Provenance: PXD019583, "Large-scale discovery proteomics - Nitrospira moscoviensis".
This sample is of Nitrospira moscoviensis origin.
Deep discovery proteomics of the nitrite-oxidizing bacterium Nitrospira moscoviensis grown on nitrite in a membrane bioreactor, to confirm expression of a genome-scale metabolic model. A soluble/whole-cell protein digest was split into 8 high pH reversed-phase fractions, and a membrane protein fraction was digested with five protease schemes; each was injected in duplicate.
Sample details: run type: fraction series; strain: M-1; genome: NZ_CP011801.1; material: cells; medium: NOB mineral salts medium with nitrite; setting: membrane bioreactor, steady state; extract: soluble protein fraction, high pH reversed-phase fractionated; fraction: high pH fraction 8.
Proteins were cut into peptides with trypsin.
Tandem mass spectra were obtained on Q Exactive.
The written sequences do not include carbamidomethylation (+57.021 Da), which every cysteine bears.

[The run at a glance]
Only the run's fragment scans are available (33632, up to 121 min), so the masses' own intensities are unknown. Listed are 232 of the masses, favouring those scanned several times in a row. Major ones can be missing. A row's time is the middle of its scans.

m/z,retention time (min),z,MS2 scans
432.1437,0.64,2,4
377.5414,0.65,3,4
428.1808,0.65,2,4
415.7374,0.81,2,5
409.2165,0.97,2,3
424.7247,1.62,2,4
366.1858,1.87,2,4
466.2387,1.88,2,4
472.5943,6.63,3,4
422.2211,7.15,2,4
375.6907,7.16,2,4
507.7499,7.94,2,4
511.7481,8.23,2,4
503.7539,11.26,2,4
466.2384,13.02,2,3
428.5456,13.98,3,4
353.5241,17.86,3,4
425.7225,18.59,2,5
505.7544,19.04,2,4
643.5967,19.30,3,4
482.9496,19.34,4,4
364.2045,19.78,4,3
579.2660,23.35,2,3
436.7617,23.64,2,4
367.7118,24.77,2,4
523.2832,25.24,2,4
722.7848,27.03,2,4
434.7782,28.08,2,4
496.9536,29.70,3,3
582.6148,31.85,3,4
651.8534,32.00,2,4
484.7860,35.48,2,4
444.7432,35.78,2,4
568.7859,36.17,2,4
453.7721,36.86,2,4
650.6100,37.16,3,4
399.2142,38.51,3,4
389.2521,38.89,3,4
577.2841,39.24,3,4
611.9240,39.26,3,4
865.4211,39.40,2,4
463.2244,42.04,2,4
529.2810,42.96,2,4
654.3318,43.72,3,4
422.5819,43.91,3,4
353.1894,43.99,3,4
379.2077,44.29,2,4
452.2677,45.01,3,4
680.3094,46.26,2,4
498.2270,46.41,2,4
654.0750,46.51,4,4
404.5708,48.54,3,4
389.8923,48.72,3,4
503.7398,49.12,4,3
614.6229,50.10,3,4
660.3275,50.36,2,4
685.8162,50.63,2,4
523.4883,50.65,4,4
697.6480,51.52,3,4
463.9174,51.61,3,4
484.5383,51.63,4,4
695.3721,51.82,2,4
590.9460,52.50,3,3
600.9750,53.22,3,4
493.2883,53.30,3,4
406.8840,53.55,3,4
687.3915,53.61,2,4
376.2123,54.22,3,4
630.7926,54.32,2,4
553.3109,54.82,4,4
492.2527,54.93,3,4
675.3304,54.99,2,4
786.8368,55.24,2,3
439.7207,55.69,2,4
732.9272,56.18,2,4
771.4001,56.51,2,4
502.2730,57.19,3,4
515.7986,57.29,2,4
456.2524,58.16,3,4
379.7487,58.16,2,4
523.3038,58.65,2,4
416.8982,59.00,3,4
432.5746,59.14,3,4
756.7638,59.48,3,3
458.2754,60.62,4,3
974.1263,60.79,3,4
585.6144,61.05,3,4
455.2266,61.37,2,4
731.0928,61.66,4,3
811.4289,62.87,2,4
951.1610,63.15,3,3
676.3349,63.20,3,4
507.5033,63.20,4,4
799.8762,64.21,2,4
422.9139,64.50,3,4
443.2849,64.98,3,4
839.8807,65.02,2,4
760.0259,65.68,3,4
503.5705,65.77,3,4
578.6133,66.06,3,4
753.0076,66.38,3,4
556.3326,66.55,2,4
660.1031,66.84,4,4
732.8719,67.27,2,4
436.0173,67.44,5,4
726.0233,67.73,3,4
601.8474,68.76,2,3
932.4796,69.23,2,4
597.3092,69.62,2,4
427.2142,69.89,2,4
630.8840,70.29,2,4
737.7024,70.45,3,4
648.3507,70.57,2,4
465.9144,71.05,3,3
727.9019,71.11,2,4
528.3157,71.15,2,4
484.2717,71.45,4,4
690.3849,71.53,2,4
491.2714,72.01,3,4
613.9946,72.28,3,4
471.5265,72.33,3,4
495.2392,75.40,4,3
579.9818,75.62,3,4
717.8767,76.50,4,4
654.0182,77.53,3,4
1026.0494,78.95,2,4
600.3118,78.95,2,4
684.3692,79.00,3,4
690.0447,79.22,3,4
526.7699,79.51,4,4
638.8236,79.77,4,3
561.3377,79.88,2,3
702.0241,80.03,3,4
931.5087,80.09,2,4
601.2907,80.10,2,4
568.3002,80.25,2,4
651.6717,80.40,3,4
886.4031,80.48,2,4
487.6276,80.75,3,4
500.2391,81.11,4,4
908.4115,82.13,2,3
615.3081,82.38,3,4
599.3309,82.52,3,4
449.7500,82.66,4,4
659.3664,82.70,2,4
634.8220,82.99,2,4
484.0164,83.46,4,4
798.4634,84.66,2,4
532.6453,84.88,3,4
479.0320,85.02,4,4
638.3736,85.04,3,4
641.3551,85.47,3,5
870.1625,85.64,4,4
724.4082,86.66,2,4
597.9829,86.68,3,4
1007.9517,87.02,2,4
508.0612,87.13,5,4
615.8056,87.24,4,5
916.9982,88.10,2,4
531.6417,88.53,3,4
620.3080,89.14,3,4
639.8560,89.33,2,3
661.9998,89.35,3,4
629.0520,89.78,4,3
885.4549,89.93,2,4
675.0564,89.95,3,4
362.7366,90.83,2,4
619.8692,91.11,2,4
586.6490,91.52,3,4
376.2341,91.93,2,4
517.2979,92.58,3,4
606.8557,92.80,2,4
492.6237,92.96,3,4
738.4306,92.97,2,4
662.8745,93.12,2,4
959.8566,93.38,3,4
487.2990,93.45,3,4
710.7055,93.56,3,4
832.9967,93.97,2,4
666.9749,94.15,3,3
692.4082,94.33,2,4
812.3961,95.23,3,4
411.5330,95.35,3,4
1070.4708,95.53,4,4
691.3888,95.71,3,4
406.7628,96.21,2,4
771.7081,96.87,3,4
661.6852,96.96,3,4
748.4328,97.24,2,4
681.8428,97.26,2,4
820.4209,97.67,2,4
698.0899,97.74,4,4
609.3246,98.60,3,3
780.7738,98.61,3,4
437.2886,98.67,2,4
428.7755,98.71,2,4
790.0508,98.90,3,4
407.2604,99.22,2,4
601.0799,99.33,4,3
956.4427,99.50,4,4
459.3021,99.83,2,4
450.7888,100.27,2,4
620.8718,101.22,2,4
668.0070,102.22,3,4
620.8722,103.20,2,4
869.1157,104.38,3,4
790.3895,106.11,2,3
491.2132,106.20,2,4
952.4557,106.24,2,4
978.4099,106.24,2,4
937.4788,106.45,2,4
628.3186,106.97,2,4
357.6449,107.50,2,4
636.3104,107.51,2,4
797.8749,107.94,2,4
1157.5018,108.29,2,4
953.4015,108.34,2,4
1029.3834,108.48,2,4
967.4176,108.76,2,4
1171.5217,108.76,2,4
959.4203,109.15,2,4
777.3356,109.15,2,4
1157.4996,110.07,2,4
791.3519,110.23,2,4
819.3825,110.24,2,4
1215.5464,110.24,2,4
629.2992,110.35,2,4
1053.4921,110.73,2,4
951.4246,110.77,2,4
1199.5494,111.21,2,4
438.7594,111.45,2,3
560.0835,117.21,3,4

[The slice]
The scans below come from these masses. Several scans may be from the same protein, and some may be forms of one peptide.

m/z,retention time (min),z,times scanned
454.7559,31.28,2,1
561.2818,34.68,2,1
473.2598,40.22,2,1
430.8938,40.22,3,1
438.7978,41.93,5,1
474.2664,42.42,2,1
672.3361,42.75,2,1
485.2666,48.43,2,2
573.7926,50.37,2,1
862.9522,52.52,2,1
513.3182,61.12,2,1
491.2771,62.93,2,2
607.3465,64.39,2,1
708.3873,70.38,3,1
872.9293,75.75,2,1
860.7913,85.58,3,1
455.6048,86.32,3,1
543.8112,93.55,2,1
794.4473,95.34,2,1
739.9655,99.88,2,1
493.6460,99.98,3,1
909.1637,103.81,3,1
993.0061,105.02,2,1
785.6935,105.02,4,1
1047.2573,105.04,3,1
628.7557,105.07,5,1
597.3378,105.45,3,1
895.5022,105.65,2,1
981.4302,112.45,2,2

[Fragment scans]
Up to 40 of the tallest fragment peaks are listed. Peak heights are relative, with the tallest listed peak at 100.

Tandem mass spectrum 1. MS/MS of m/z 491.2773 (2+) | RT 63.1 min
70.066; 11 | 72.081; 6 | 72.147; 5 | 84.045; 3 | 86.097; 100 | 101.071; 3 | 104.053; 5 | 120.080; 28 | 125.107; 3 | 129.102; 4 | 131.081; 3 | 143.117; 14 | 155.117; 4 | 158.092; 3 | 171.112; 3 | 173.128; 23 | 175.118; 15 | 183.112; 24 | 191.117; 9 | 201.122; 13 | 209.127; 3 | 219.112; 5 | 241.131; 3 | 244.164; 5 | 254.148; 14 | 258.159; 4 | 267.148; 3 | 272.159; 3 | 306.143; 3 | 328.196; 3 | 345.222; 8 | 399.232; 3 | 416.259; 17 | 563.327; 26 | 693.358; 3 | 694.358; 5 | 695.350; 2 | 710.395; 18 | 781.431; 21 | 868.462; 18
Suggested sequence: LSAFFAGIR - 99%
From: YhdP central domain-containing protein (NITMOv2_3250, A0A0K2GFA7)
Ion assignments: 86.10 [immonium L/I] | 120.08 [immonium F] | 143.12 [GI-CO internal] | 158.09 [y1-NH3] | 171.11 [GI internal] | 173.13 [a2] | 175.12 [y1] | 183.11 [b2-H2O] | 191.12 [AF-CO internal] | 201.12 [b2] | 219.11 [AF internal] | 244.16 [a3] | 254.15 [b3-H2O] | 272.16 [b3] | 306.14 [SAF internal] | 328.20 [y3-NH3] | 345.22 [y3] | 399.23 [y4-NH3] | 416.26 [y4] | 563.33 [y5] | 694.36 [b7] | 710.40 [y6] | 781.43 [y7] | 868.46 [y8]

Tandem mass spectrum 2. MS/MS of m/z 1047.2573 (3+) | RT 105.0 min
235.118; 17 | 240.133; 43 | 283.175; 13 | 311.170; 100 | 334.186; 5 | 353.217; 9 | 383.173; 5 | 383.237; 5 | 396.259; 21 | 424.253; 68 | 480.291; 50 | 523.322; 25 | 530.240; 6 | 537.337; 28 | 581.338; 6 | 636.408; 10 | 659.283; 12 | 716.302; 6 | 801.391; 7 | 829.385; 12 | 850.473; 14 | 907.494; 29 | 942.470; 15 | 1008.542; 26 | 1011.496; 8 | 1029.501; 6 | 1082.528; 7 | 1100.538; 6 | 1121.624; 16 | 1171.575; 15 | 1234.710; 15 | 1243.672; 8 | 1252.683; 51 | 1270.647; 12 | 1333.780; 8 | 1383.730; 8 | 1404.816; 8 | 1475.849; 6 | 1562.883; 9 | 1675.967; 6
Suggested sequence: LVPAAAIPPGMFEGLLSAAVLLTGPTATPHVK - 90%
From: YhdP central domain-containing protein (NITMOv2_3250, A0A0K2GFA7)
Ion assignments: 235.12 [PH internal] | 240.13 [PAA internal] | 311.17 [PAAA internal] | 334.19 [PHV internal] | 353.22 [AAIP internal] | 383.17 [PPGM internal] | 383.24 [y3] | 424.25 [PAAAI internal] | 480.29 [y4] | 523.32 [b6] | 530.24 [PPGMF internal] | 581.34 [y5] | 636.41 [b7] | 659.28 [PPGMFE internal] | 850.47 [y8] | 907.49 [y9] | 1008.54 [y10] | 1121.62 [y11] | 1234.71 [y12] | 1243.67 [y25-H2O(2+)] | 1252.68 [y25(2+)] | 1333.78 [y13] | 1404.82 [y14] | 1475.85 [y15] | 1562.88 [y16] | 1675.97 [y17]

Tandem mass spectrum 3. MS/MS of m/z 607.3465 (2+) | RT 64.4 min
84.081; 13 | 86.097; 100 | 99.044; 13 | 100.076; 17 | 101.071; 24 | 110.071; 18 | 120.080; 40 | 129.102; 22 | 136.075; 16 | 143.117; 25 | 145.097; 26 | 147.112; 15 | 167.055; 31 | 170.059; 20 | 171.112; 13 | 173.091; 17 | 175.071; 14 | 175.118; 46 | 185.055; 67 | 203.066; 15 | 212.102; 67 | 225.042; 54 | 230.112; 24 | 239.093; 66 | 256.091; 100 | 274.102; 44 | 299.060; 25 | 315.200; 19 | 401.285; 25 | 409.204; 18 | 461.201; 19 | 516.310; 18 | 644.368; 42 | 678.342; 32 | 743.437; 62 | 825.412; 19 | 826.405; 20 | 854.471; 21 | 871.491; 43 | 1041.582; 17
Suggested sequence: ATGLQVQDLLR - 99%
From: YhdP central domain-containing protein (NITMOv2_3250, A0A0K2GFA7)
Ion assignments: 86.10 [immonium L/I] | 101.07 [immonium Q] | 145.10 [a2] | 173.09 [b2] | 175.12 [y1] | 212.10 [b3-H2O] | 230.11 [b3] | 401.29 [y3] | 516.31 [y4] | 644.37 [y5] | 743.44 [y6] | 854.47 [y7-NH3] | 871.49 [y7]

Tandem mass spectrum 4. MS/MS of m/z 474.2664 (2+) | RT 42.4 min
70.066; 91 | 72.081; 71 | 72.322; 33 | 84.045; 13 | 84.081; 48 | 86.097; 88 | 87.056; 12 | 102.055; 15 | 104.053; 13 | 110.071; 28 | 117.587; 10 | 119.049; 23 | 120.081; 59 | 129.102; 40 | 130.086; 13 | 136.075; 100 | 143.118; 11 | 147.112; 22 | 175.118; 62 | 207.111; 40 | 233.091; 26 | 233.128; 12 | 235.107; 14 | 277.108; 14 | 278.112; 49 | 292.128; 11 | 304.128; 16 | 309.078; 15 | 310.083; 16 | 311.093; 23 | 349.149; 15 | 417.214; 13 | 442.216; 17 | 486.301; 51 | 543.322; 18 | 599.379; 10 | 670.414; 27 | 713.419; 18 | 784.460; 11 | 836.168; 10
Suggested sequence: YNALPTLR - 99%
From: Transporter (NITMOv2_1616, A0A0K2GAS0)
Ion assignments: 70.07 [immonium P] | 86.10 [immonium L/I] | 87.06 [immonium N] | 136.08 [immonium Y] | 175.12 [y1] | 278.11 [b2] | 349.15 [b3] | 486.30 [y4] | 599.38 [y5] | 670.41 [y6] | 784.46 [y7]

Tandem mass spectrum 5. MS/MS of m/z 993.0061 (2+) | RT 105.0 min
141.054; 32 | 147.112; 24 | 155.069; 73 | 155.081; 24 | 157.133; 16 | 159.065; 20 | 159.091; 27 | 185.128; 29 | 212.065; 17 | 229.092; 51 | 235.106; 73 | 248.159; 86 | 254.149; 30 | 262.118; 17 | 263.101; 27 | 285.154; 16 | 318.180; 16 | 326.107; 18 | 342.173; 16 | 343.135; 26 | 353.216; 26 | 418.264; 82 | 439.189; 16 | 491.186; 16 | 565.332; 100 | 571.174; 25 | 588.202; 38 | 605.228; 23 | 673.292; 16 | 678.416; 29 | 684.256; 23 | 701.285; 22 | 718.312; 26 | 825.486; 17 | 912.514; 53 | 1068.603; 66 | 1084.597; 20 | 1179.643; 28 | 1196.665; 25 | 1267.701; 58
Suggested sequence: DFNNNLAQGVSFIFGITK - 99%
From: Transporter (NITMOv2_1616, A0A0K2GAS0)
Ion assignments: 147.11 [y1] | 157.13 [LA-CO internal] | 185.13 [LA internal] | 229.09 [NN internal] | 235.11 [a2] | 248.16 [y2] | 262.12 [FN internal] | 263.10 [b2] | 285.15 [QGV internal] | 318.18 [IFG internal] | 342.17 [NNL internal] | 343.14 [NNN internal] | 418.26 [y4] | 491.19 [b4] | 565.33 [y5] | 588.20 [b5-NH3] | 605.23 [b5] | 678.42 [y6] | 701.29 [b6-NH3] | 718.31 [b6] | 825.49 [y7] | 912.51 [y8] | 1068.60 [y10] | 1179.64 [y11-NH3] | 1196.67 [y11] | 1267.70 [y12]

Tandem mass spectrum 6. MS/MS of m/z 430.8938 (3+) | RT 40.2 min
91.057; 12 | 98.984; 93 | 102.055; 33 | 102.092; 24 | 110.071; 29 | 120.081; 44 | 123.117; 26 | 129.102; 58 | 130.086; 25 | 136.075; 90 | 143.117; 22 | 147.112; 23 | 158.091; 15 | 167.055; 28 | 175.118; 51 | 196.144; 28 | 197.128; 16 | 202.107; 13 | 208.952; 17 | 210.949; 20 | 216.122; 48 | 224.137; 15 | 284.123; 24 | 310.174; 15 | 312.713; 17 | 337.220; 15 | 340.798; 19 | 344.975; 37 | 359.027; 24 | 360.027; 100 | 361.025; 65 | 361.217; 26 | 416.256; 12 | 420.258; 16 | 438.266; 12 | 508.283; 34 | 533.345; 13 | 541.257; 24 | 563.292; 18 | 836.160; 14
Suggested sequence: KEPADIEFSVR - 90%
From: YhdP central domain-containing protein (NITMOv2_3250, A0A0K2GFA7)
Ion assignments: 102.06 [immonium E] | 120.08 [immonium F] | 158.09 [y1-NH3] | 175.12 [y1] | 361.22 [y3] | 508.28 [y4] | 541.26 [b5]

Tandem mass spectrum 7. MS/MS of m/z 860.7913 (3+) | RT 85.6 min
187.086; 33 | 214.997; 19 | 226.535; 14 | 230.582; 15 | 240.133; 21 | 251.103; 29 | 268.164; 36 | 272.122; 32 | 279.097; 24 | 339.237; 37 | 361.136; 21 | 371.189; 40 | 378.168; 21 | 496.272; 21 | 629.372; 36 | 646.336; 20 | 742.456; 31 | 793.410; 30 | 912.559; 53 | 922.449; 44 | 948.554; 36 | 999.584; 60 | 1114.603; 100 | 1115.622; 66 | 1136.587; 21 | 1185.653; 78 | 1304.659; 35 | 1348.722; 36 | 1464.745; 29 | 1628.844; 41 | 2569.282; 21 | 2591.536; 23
Suggested sequence: AAWPGLVEKPVGAPATIEFEGELAK - 90%
From: YhdP central domain-containing protein (NITMOv2_3250, A0A0K2GFA7)
Ion assignments: 646.34 [y6] | 793.41 [y7] | 922.45 [y8] | 1136.59 [y10] | 1304.66 [y12] | 1628.84 [y16]

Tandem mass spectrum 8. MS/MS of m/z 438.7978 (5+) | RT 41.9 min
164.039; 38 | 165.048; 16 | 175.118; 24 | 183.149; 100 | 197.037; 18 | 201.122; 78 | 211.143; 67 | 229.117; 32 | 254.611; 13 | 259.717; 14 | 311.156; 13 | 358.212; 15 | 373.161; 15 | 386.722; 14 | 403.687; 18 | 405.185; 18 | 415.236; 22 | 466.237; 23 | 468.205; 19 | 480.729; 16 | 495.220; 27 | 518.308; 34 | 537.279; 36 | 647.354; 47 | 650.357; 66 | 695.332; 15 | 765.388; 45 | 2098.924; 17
Suggested sequence: not identified

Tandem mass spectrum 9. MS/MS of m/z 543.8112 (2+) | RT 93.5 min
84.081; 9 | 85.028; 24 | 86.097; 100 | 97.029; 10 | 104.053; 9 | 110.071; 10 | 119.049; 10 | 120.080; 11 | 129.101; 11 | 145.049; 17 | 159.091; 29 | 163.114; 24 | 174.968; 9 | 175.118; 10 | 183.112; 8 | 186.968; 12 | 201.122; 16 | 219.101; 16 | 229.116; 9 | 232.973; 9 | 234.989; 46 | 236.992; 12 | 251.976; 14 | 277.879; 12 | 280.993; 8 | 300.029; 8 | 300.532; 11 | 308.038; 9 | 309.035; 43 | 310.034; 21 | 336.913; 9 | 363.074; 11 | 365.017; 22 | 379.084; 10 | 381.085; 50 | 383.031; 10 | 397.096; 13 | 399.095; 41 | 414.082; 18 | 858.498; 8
Suggested sequence: LDWLLDALK - 60%
From: Putative Helicase (NITMOv2_3343, A0A0K2GFK9), if the peptide is right
Ion assignments: 84.08 [immonium K-NH3] | 86.10 [immonium L/I] | 129.10 [y1-H2O] | 159.09 [immonium W] | 201.12 [a2] | 229.12 [b2] | 858.50 [y7]

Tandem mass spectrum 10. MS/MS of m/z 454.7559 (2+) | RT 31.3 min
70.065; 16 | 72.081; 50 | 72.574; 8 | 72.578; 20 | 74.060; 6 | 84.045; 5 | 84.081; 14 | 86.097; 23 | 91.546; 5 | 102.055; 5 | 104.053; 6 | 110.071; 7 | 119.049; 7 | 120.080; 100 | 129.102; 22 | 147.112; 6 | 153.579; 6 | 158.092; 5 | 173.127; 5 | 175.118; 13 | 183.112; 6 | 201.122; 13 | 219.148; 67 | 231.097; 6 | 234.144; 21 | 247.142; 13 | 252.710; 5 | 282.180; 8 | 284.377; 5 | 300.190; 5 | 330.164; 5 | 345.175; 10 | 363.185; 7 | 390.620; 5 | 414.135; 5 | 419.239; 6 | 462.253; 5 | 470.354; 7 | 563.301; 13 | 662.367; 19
Suggested sequence: FVVTVESK - 99%
From: Putative Helicase (NITMOv2_3343, A0A0K2GFK9)
Ion assignments: 72.08 [immonium V] | 74.06 [immonium T] | 84.05 [immonium E-H2O] | 84.08 [immonium K-NH3] | 102.06 [immonium E] | 120.08 [immonium F] | 129.10 [y1-H2O] | 147.11 [y1] | 173.13 [VT-CO internal] | 183.11 [VT-H2O internal] | 201.12 [VT internal] | 219.15 [a2] | 234.14 [y2] | 247.14 [b2] | 282.18 [VVT-H2O internal] | 300.19 [VVT internal] | 330.16 [TVE internal] | 345.18 [y3-H2O] | 363.19 [y3] | 462.25 [y4] | 563.30 [y5] | 662.37 [y6]

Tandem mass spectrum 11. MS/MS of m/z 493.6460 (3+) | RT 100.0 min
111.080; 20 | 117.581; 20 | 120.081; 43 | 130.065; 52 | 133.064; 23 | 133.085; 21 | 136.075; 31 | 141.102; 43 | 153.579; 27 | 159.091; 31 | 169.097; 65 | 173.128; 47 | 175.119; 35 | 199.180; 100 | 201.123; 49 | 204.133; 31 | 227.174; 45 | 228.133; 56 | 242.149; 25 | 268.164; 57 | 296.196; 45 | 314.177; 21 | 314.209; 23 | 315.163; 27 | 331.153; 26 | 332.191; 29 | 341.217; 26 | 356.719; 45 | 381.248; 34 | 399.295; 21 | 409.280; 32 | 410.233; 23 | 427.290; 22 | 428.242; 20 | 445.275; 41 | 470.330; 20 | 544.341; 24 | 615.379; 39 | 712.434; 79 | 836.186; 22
Suggested sequence: IISLLNLPAVLQGK - 99%
From: YhdP central domain-containing protein (NITMOv2_3250, A0A0K2GFA7)
Ion assignments: 141.10 [PA-CO internal] | 169.10 [PA internal] | 173.13 [IS-CO internal] | 199.18 [a2] | 201.12 [IS internal] | 204.13 [y2] | 227.17 [b2] | 228.13 [LN internal] | 242.15 [LQ internal] | 268.16 [PAV internal] | 296.20 [b3-H2O] | 314.21 [b3] | 315.16 [y3-NH3] | 332.19 [y3] | 341.22 [LLN internal] | 356.72 [y7(2+)] | 381.25 [LPAV internal] | 399.30 [a4] | 409.28 [b4-H2O] | 427.29 [b4] | 445.28 [y4] | 544.34 [y5] | 615.38 [y6] | 712.43 [y7]

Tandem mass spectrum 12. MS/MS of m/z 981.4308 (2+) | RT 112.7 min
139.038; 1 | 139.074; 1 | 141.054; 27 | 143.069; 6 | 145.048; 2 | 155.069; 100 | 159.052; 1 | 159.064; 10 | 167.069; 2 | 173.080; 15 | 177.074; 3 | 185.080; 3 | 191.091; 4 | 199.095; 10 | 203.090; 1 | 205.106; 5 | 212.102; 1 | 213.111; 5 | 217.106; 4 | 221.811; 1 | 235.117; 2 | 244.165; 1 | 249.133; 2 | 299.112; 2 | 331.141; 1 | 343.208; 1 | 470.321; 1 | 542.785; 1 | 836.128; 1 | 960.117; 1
Suggested sequence: no reliable match

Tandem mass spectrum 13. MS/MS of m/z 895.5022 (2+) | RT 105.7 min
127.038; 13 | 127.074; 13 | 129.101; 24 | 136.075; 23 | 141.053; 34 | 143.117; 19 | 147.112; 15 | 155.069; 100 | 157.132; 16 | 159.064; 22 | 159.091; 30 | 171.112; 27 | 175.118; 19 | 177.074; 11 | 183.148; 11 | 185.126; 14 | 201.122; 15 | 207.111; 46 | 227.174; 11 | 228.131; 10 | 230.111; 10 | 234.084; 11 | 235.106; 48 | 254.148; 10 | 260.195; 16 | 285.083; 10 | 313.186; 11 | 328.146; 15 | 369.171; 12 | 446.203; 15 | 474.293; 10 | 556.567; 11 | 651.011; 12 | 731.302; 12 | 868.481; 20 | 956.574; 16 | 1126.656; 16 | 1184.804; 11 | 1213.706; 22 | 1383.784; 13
Suggested sequence: SFATGLSGLAQLAVDVLK - 90%
From: YhdP central domain-containing protein (NITMOv2_3250, A0A0K2GFA7)
Ion assignments: 129.10 [y1-H2O] | 147.11 [y1] | 207.11 [a2] | 230.11 [ATG internal] | 235.11 [b2] | 260.20 [y2] | 313.19 [LAQ internal] | 446.20 [b5-H2O] | 474.29 [y4] | 956.57 [y9] | 1213.71 [y12]

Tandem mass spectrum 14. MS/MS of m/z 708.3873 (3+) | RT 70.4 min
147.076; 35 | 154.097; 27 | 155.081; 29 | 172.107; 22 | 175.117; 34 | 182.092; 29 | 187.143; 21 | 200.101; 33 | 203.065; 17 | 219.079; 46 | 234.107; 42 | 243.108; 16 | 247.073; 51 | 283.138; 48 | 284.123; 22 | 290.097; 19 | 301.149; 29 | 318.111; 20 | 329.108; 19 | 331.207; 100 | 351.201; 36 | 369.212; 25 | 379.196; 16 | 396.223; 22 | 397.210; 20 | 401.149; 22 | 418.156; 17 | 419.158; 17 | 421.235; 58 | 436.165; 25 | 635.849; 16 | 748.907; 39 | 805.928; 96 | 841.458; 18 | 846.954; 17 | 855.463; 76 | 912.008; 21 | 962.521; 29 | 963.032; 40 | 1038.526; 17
Suggested sequence: QATIVNGAVTIVDAARPDGVR - 90%
From: YhdP central domain-containing protein (NITMOv2_3250, A0A0K2GFA7)
Ion assignments: 172.11 [a2] | 175.12 [y1] | 182.09 [b2-H2O] | 200.10 [b2] | 243.11 [NGA internal] | 283.14 [b3-H2O] | 284.12 [b3-NH3] | 301.15 [b3] | 331.21 [y3] | 396.22 [b4-H2O] | 397.21 [b4-NH3] | 421.24 [y8(2+)] | 748.91 [y15(2+)] | 805.93 [y16(2+)] | 841.46 [y8] | 846.95 [y17-NH3(2+)] | 855.46 [y17(2+)] | 912.01 [y18(2+)] | 962.52 [y19(2+)] | 1038.53 [y10-NH3]

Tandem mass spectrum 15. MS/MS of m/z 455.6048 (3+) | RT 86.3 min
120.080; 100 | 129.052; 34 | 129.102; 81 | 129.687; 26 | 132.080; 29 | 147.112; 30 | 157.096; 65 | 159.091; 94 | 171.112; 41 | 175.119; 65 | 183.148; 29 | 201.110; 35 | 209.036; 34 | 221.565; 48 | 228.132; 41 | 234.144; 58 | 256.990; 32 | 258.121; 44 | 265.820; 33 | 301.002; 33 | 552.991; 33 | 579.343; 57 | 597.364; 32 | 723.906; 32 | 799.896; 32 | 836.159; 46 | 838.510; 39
Suggested sequence: IGVAWLQHLLSK - 90%
From: Putative Helicase (NITMOv2_3343, A0A0K2GFK9)
Ion assignments: 129.10 [y1-H2O] | 147.11 [y1] | 159.09 [immonium W] | 171.11 [b2] | 228.13 [GVA internal] | 234.14 [y2] | 597.36 [y5] | 838.51 [y7]

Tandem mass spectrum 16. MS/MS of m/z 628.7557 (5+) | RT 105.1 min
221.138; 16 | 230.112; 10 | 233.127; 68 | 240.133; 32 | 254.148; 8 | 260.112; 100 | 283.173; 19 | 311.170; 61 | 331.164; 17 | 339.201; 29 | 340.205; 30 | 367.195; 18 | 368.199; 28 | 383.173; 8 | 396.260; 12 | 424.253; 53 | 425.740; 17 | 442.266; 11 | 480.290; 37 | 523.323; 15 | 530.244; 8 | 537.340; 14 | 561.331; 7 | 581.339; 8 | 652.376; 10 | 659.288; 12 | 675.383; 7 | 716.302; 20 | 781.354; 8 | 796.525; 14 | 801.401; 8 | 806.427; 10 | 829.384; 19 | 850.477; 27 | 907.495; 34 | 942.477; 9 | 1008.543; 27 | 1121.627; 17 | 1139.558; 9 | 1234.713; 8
Same neutral mass as scan 2, at another charge and at about the same time. Shared peaks include that scan's b6, y4, y5, y8, y9, y10, y11 and y12.
Suggested sequence: LVPAAAIPPGMFEGLLSAAVLLTGPTATPHVK - 90%
From: YhdP central domain-containing protein (NITMOv2_3250, A0A0K2GFA7)
Ion assignments: 230.11 [SAA internal] | 240.13 [PAA internal] | 311.17 [PAAA internal] | 339.20 [VPAA internal] | 383.17 [PPGM internal] | 424.25 [PAAAI internal] | 425.74 [y8(2+)] | 480.29 [y4] | 523.32 [b6] | 530.24 [PPGMF internal] | 581.34 [y5] | 652.38 [y6] | 659.29 [PPGMFE internal] | 850.48 [y8] | 907.50 [y9] | 1008.54 [y10] | 1121.63 [y11] | 1234.71 [y12]

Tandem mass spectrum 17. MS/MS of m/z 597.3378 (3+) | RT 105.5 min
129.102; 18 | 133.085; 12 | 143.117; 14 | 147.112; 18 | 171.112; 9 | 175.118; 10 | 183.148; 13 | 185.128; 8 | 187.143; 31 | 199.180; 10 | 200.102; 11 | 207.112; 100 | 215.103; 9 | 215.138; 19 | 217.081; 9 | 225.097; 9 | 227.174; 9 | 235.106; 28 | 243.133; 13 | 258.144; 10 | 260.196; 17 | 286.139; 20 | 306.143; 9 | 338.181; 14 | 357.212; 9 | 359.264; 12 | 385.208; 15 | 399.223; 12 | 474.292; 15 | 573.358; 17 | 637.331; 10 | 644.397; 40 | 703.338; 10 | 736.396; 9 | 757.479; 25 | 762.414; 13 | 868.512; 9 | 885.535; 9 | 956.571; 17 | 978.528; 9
Same neutral mass as scan 13, at another charge and at about the same time. Shared peaks include scan 13's b2, y1, y2, y4 and y9.
Suggested sequence: SFATGLSGLAQLAVDVLK - 99%
From: YhdP central domain-containing protein (NITMOv2_3250, A0A0K2GFA7)
Ion assignments: 129.10 [y1-H2O] | 143.12 [GL-CO internal] | 147.11 [y1] | 171.11 [GL internal] | 185.13 [LA internal] | 200.10 [AQ internal] | 207.11 [a2] | 215.10 [VD internal] | 235.11 [b2] | 258.14 [GLS internal] | 260.20 [y2] | 286.14 [AVD internal] | 306.14 [b3] | 359.26 [y3] | 385.21 [AVDV internal] | 399.22 [LAVD internal] | 474.29 [y4] | 573.36 [y5] | 644.40 [y6] | 703.34 [b8-H2O] | 757.48 [y7] | 868.51 [y8-NH3] | 885.54 [y8] | 956.57 [y9]

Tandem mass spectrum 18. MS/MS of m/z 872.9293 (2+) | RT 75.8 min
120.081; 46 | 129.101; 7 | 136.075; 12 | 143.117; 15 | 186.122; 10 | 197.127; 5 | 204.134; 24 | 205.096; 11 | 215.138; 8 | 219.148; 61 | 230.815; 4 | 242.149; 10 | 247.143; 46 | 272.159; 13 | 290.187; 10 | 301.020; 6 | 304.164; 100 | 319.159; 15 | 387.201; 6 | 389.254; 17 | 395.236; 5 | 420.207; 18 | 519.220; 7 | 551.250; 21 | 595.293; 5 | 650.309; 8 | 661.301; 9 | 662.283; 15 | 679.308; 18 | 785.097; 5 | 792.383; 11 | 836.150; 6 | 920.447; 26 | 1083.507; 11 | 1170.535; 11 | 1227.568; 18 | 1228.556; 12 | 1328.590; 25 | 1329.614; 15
Suggested sequence: VFGITGSYGAIQMTDGK - 99%
From: YhdP central domain-containing protein (NITMOv2_3250, A0A0K2GFA7)
Ion assignments: 120.08 [immonium F] | 129.10 [y1-H2O] | 136.08 [immonium Y] | 186.12 [y2-H2O] | 197.13 [IT-H2O internal] | 204.13 [y2] | 205.10 [FG internal] | 215.14 [IT internal] | 219.15 [a2] | 242.15 [IQ internal] | 247.14 [b2] | 272.16 [GIT internal] | 304.16 [b3] | 319.16 [y3] | 420.21 [y4] | 551.25 [y5] | 661.30 [y6-H2O] | 662.28 [y6-NH3] | 679.31 [y6] | 792.38 [y7] | 920.45 [y9] | 1083.51 [y10] | 1170.54 [y11] | 1227.57 [y12]

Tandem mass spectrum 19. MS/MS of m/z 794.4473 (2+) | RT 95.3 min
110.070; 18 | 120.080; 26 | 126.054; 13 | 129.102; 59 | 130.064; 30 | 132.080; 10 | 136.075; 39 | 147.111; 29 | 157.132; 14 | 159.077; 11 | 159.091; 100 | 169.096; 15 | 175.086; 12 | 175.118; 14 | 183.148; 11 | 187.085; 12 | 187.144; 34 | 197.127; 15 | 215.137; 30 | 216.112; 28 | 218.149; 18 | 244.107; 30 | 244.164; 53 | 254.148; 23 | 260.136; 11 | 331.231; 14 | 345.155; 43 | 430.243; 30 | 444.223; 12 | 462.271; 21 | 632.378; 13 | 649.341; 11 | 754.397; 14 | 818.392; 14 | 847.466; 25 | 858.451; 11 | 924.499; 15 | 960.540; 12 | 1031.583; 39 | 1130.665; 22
Suggested sequence: ITGWVALTNGLMLAK - 99%
From: YhdP central domain-containing protein (NITMOv2_3250, A0A0K2GFA7)
Ion assignments: 129.10 [y1-H2O] | 147.11 [y1] | 159.08 [TG internal] | 159.09 [immonium W] | 187.14 [a2] | 197.13 [b2-H2O] | 215.14 [b2] | 216.11 [GW-CO internal] | 218.15 [y2] | 244.11 [GW internal] | 244.16 [a3] | 254.15 [b3-H2O] | 331.23 [y3] | 345.16 [TGW internal] | 444.22 [TGWV internal] | 462.27 [y4] | 632.38 [y6] | 847.47 [y8] | 960.54 [y9] | 1031.58 [y10]

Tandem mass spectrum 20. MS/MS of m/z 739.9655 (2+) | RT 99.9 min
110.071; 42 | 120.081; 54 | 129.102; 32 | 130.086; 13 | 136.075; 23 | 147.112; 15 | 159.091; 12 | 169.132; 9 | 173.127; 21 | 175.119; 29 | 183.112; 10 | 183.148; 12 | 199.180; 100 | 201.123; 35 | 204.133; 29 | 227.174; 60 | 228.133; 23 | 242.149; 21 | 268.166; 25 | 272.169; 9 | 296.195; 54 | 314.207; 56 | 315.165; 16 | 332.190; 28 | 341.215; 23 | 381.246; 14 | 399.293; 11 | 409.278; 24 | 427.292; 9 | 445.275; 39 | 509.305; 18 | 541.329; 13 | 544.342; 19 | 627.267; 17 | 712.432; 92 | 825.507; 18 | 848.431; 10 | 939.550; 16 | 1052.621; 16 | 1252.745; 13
The same neutral mass as scan 11, at another charge and at about the same time. Recurring here: that scan's b2, b3, b4, y2, y3, y4, y5 and y7.
Suggested sequence: IISLLNLPAVLQGK - 99%
From: YhdP central domain-containing protein (NITMOv2_3250, A0A0K2GFA7)
Ion assignments: 129.10 [y1-H2O] | 130.09 [y1-NH3] | 147.11 [y1] | 173.13 [IS-CO internal] | 183.11 [IS-H2O internal] | 199.18 [a2] | 201.12 [IS internal] | 204.13 [y2] | 227.17 [b2] | 228.13 [LN internal] | 242.15 [LQ internal] | 268.17 [PAV internal] | 296.20 [b3-H2O] | 314.21 [b3] | 315.17 [y3-NH3] | 332.19 [y3] | 341.22 [LLN internal] | 381.25 [LPAV internal] | 399.29 [a4] | 409.28 [b4-H2O] | 427.29 [b4] | 445.28 [y4] | 509.31 [PAVLQ internal] | 544.34 [y5] | 712.43 [y7] | 825.51 [y8] | 939.55 [y9] | 1252.75 [y12]

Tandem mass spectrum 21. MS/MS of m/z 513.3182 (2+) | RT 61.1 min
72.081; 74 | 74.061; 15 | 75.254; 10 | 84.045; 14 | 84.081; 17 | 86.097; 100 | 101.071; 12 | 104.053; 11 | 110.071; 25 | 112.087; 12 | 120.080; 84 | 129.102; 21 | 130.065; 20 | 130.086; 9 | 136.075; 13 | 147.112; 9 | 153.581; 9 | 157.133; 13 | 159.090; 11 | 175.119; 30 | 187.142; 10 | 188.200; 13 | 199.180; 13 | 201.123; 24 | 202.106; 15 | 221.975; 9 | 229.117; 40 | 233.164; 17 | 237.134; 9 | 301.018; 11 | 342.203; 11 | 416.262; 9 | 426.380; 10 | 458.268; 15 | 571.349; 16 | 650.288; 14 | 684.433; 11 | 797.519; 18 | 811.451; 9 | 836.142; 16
Suggested sequence: VELILPSVR - 99%
From: YhdP central domain-containing protein (NITMOv2_3250, A0A0K2GFA7)
Ion assignments: 72.08 [immonium V] | 84.05 [immonium E-H2O] | 86.10 [immonium L/I] | 112.09 [immonium R-NH3] | 175.12 [y1] | 201.12 [a2] | 229.12 [b2] | 342.20 [b3] | 458.27 [y4] | 571.35 [y5] | 684.43 [y6] | 797.52 [y7]

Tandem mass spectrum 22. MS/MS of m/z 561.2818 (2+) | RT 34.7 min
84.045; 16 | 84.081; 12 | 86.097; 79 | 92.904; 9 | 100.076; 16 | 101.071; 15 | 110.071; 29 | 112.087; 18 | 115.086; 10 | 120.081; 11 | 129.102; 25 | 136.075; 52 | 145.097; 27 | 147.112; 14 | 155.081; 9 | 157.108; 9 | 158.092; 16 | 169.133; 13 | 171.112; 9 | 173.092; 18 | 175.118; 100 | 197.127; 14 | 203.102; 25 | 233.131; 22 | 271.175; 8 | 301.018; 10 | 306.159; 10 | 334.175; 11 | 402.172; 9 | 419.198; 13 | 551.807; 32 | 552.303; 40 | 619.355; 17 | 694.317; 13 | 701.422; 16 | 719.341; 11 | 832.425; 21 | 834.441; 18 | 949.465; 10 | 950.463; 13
Suggested sequence: ATDSQSLLMR - 99%
From: Putative ABC-type transport system, ATPase and permease component (NITMOv2_4294, A0A0K2GIB1)
Ion assignments: 84.05 [immonium Q-NH3] | 86.10 [immonium L/I] | 101.07 [immonium Q] | 112.09 [immonium R-NH3] | 145.10 [a2] | 155.08 [b2-H2O] | 157.11 [y1-H2O] | 158.09 [y1-NH3] | 173.09 [b2] | 175.12 [y1] | 306.16 [y2] | 619.36 [y5] | 834.44 [y7] | 949.47 [y8]

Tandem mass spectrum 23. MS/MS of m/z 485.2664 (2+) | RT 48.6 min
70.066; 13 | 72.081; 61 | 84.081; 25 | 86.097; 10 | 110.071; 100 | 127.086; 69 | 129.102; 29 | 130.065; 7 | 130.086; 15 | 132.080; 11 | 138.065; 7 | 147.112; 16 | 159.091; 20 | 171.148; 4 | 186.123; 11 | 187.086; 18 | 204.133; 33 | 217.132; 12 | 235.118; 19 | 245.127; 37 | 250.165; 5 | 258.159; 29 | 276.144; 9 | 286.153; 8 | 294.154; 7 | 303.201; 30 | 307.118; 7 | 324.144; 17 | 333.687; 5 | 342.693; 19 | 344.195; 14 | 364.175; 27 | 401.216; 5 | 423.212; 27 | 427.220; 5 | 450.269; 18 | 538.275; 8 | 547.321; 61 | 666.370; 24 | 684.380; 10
Suggested sequence: WVKQSHGK - 90%
Ion assignments: 72.08 [immonium V] | 84.08 [immonium K-NH3] | 110.07 [immonium H] | 129.10 [y1-H2O] | 130.09 [y1-NH3] | 147.11 [y1] | 159.09 [immonium W] | 186.12 [y2-H2O] | 204.13 [y2] | 258.16 [a2] | 286.15 [b2] | 333.69 [y6-H2O(2+)] | 342.69 [y6(2+)] | 538.28 [y5-H2O] | 666.37 [y6-H2O] | 684.38 [y6]

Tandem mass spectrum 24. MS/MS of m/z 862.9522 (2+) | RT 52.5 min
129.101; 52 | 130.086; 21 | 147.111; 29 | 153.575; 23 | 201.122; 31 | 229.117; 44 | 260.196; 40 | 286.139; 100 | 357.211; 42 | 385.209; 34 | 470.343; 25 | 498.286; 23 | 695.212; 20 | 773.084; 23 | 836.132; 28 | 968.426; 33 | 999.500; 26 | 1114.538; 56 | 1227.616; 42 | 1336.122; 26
Suggested sequence: VEGVILDSHETVGELK - 99%
From: Putative Peptidase S49, signal peptide peptidase SppA (NITMOv2_0360, A0A0K2G741)
Ion assignments: 129.10 [y1-H2O] | 130.09 [y1-NH3] | 147.11 [y1] | 201.12 [a2] | 229.12 [b2] | 260.20 [y2] | 286.14 [b3] | 357.21 [a4] | 385.21 [b4] | 498.29 [b5] | 999.50 [y9] | 1114.54 [y10] | 1227.62 [y11]

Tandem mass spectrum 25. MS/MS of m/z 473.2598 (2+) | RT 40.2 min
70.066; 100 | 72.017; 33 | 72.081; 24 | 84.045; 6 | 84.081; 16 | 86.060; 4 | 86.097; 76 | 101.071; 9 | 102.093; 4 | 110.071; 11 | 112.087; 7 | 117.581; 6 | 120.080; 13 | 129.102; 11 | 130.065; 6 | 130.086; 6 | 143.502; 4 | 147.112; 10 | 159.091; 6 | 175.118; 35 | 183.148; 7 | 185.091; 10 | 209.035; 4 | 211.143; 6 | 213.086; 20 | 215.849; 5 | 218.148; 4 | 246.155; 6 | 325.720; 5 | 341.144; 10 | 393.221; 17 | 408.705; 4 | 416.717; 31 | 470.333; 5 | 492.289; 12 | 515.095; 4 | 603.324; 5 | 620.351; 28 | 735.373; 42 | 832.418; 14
Suggested sequence: LPDQVFAR - 99%
From: Cytoskeleton protein RodZ-like C-terminal domain-containing protein (NITMOv2_3687, A0A0K2GGV8)
Ion assignments: 70.07 [immonium P] | 72.08 [immonium V] | 84.05 [immonium Q-NH3] | 86.10 [immonium L/I] | 101.07 [immonium Q] | 112.09 [immonium R-NH3] | 120.08 [immonium F] | 175.12 [y1] | 183.15 [a2] | 185.09 [PD-CO internal] | 211.14 [b2] | 213.09 [PD internal] | 246.16 [y2] | 341.14 [PDQ internal] | 393.22 [y3] | 416.72 [y7(2+)] | 492.29 [y4] | 603.32 [y5-NH3] | 620.35 [y5] | 735.37 [y6] | 832.42 [y7]

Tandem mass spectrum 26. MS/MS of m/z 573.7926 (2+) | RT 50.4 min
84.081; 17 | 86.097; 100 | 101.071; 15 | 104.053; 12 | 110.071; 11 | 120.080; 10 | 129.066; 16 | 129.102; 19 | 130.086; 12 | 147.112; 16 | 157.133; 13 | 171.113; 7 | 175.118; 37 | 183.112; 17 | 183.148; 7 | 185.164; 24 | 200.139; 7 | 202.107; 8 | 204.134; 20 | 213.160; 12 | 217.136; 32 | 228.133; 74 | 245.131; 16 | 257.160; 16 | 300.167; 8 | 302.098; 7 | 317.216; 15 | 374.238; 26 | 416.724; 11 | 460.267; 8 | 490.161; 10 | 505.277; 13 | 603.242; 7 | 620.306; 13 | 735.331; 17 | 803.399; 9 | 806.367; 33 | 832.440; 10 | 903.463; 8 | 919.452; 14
Suggested sequence: GAVLADDMGLGK - 99%
From: Putative Helicase (NITMOv2_3343, A0A0K2GFK9)
Ion assignments: 84.08 [immonium K-NH3] | 86.10 [immonium L/I] | 101.07 [a2] | 104.05 [immonium M] | 129.07 [b2] | 129.10 [y1-H2O] | 130.09 [y1-NH3] | 147.11 [y1] | 171.11 [AV internal] | 185.16 [VL-CO internal] | 200.14 [a3] | 204.13 [y2] | 213.16 [VL internal] | 228.13 [b3] | 302.10 [ADD internal] | 317.22 [y3] | 374.24 [y4] | 505.28 [y5] | 620.31 [y6] | 735.33 [y7] | 806.37 [y8] | 919.45 [y9]

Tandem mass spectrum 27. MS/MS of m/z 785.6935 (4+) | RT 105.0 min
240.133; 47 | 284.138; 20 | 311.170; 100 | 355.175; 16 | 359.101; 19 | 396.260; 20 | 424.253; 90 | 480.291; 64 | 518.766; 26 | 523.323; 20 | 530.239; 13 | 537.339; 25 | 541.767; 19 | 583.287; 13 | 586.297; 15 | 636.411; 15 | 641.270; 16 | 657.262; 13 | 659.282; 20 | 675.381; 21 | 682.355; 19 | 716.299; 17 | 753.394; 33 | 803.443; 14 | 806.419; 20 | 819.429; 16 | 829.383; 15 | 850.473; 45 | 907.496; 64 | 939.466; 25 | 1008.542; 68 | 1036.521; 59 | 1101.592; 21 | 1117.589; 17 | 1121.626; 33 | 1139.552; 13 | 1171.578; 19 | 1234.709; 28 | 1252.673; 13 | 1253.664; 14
Same neutral mass as scan 16, at another charge and at about the same time. The peaks in common include scan 16's b6, y4, y8, y9, y10, y11 and y12.
Suggested sequence: LVPAAAIPPGMFEGLLSAAVLLTGPTATPHVK - 90%
From: YhdP central domain-containing protein (NITMOv2_3250, A0A0K2GFA7)
Ion assignments: 240.13 [PAA internal] | 311.17 [PAAA internal] | 424.25 [PAAAI internal] | 480.29 [y4] | 523.32 [b6] | 530.24 [PPGMF internal] | 636.41 [b7] | 659.28 [PPGMFE internal] | 850.47 [y8] | 907.50 [y9] | 1008.54 [y10] | 1121.63 [y11] | 1234.71 [y12] | 1252.67 [y25(2+)]

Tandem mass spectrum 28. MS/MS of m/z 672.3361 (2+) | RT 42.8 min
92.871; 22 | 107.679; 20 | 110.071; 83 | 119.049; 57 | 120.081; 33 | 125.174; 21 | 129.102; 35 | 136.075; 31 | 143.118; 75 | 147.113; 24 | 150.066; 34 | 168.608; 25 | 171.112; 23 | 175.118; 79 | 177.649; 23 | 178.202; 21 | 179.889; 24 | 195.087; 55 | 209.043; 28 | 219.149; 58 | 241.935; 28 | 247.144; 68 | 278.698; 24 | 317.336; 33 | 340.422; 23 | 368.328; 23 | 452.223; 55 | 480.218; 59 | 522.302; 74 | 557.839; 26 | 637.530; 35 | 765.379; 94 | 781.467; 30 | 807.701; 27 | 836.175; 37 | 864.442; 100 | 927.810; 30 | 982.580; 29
Suggested sequence: GLDGHVQDLYAR - 90%
From: YhdP central domain-containing protein (NITMOv2_3250, A0A0K2GFA7)
Ion assignments: 110.07 [immonium H] | 136.08 [immonium Y] | 143.12 [a2] | 171.11 [b2] | 175.12 [y1] | 452.22 [a5] | 480.22 [b5] | 522.30 [y4] | 765.38 [y6]

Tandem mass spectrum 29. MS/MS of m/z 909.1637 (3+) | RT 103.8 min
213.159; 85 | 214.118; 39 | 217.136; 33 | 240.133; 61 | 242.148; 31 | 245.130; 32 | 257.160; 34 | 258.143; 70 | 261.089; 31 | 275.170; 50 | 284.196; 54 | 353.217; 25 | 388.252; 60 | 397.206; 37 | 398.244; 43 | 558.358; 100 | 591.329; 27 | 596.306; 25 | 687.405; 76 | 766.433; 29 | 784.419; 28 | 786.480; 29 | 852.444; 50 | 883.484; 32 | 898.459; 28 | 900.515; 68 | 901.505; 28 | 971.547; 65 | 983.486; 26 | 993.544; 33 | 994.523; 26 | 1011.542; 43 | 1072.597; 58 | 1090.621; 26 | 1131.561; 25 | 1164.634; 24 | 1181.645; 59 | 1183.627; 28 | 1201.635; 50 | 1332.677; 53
Suggested sequence: IVANPGTLTGSIGVIMETANVEGLLQK - 99%
From: Putative Peptidase S49, signal peptide peptidase SppA (NITMOv2_0360, A0A0K2G741)
Ion assignments: 213.16 [b2] | 214.12 [NV internal] | 217.14 [IM-CO internal] | 242.15 [LQ internal] | 245.13 [IM internal] | 257.16 [y2-H2O] | 258.14 [y2-NH3] | 261.09 [ME internal] | 275.17 [y2] | 284.20 [b3] | 388.25 [y3] | 398.24 [b4] | 558.36 [y5] | 687.41 [y6] | 766.43 [b8] | 883.48 [y8-NH3] | 900.52 [y8] | 971.55 [y9] | 993.54 [b11-H2O] | 994.52 [b11-NH3] | 1011.54 [b11] | 1072.60 [y10] | 1164.63 [y23(2+)] | 1181.65 [b13] | 1183.63 [y11-H2O] | 1201.64 [y11] | 1332.68 [y12]

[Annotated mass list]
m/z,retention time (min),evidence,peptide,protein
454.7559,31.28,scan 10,FVVTVESK,Putative Helicase (A0A0K2GFK9)
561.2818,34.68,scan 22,ATDSQSLLMR,"Putative ABC-type transport system, ATPase and permease component (A0A0K2GIB1)"
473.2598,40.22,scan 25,LPDQVFAR,Cytoskeleton protein RodZ-like C-terminal domain-containing protein (A0A0K2GGV8)
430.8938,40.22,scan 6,KEPADIEFSVR,YhdP central domain-containing protein (A0A0K2GFA7)
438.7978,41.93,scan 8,unknown,-
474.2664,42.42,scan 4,YNALPTLR,Transporter (A0A0K2GAS0)
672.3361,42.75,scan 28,GLDGHVQDLYAR,YhdP central domain-containing protein (A0A0K2GFA7)
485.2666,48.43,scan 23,WVKQSHGK,-
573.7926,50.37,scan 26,GAVLADDMGLGK,Putative Helicase (A0A0K2GFK9)
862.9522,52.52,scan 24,VEGVILDSHETVGELK,"Putative Peptidase S49, signal peptide peptidase SppA (A0A0K2G741)"
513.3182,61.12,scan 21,VELILPSVR,YhdP central domain-containing protein (A0A0K2GFA7)
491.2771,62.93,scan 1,LSAFFAGIR,YhdP central domain-containing protein (A0A0K2GFA7)
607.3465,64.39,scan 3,ATGLQVQDLLR,YhdP central domain-containing protein (A0A0K2GFA7)
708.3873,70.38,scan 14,QATIVNGAVTIVDAARPDGVR,YhdP central domain-containing protein (A0A0K2GFA7)
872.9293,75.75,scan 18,VFGITGSYGAIQMTDGK,YhdP central domain-containing protein (A0A0K2GFA7)
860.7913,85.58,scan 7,AAWPGLVEKPVGAPATIEFEGELAK,YhdP central domain-containing protein (A0A0K2GFA7)
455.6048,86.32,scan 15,IGVAWLQHLLSK,Putative Helicase (A0A0K2GFK9)
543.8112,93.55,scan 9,LDWLLDALK (uncertain),"Putative Helicase (A0A0K2GFK9), if the peptide is right"
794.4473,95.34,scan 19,ITGWVALTNGLMLAK,YhdP central domain-containing protein (A0A0K2GFA7)
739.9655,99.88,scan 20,IISLLNLPAVLQGK,YhdP central domain-containing protein (A0A0K2GFA7)
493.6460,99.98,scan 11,IISLLNLPAVLQGK,YhdP central domain-containing protein (A0A0K2GFA7)
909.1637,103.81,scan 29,IVANPGTLTGSIGVIMETANVEGLLQK,"Putative Peptidase S49, signal peptide peptidase SppA (A0A0K2G741)"
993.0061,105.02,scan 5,DFNNNLAQGVSFIFGITK,Transporter (A0A0K2GAS0)
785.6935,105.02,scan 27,LVPAAAIPPGMFEGLLSAAVLLTGPTATPHVK,YhdP central domain-containing protein (A0A0K2GFA7)
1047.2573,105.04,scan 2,LVPAAAIPPGMFEGLLSAAVLLTGPTATPHVK,YhdP central domain-containing protein (A0A0K2GFA7)
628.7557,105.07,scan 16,LVPAAAIPPGMFEGLLSAAVLLTGPTATPHVK,YhdP central domain-containing protein (A0A0K2GFA7)
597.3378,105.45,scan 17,SFATGLSGLAQLAVDVLK,YhdP central domain-containing protein (A0A0K2GFA7)
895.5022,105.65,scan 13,SFATGLSGLAQLAVDVLK,YhdP central domain-containing protein (A0A0K2GFA7)
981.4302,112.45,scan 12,unknown,-

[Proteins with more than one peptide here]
- Scans 1, 2, 3, 6, 7, 11, 13, 14, 16, 17, 18, 19, 20, 21, 27 and 28: 12 peptides of YhdP central domain-containing protein (NITMOv2_3250, A0A0K2GFA7). These scans cover residues 151-171, 410-426, 464-472, 576-607, 617-641, 650-658, 719-745, 873-894, 951-964 and 1071-1088 of its 1119 residues.
- Scans 4 and 5: 2 peptides of Transporter (NITMOv2_1616, A0A0K2GAS0). These scans cover residues 155-162 and 337-354 of its 361 residues.
- Scans 10, 15 and 26: 3 peptides of Putative Helicase (NITMOv2_3343, A0A0K2GFK9). These scans cover residues 366-373, 593-604 and 611-622 of its 1244 residues. Scan 9 may belong here too.
- Scans 24 and 29: 2 peptides of Putative Peptidase S49, signal peptide peptidase SppA (NITMOv2_0360, A0A0K2G741). These scans cover residues 54-69 and 134-160 of its 300 residues.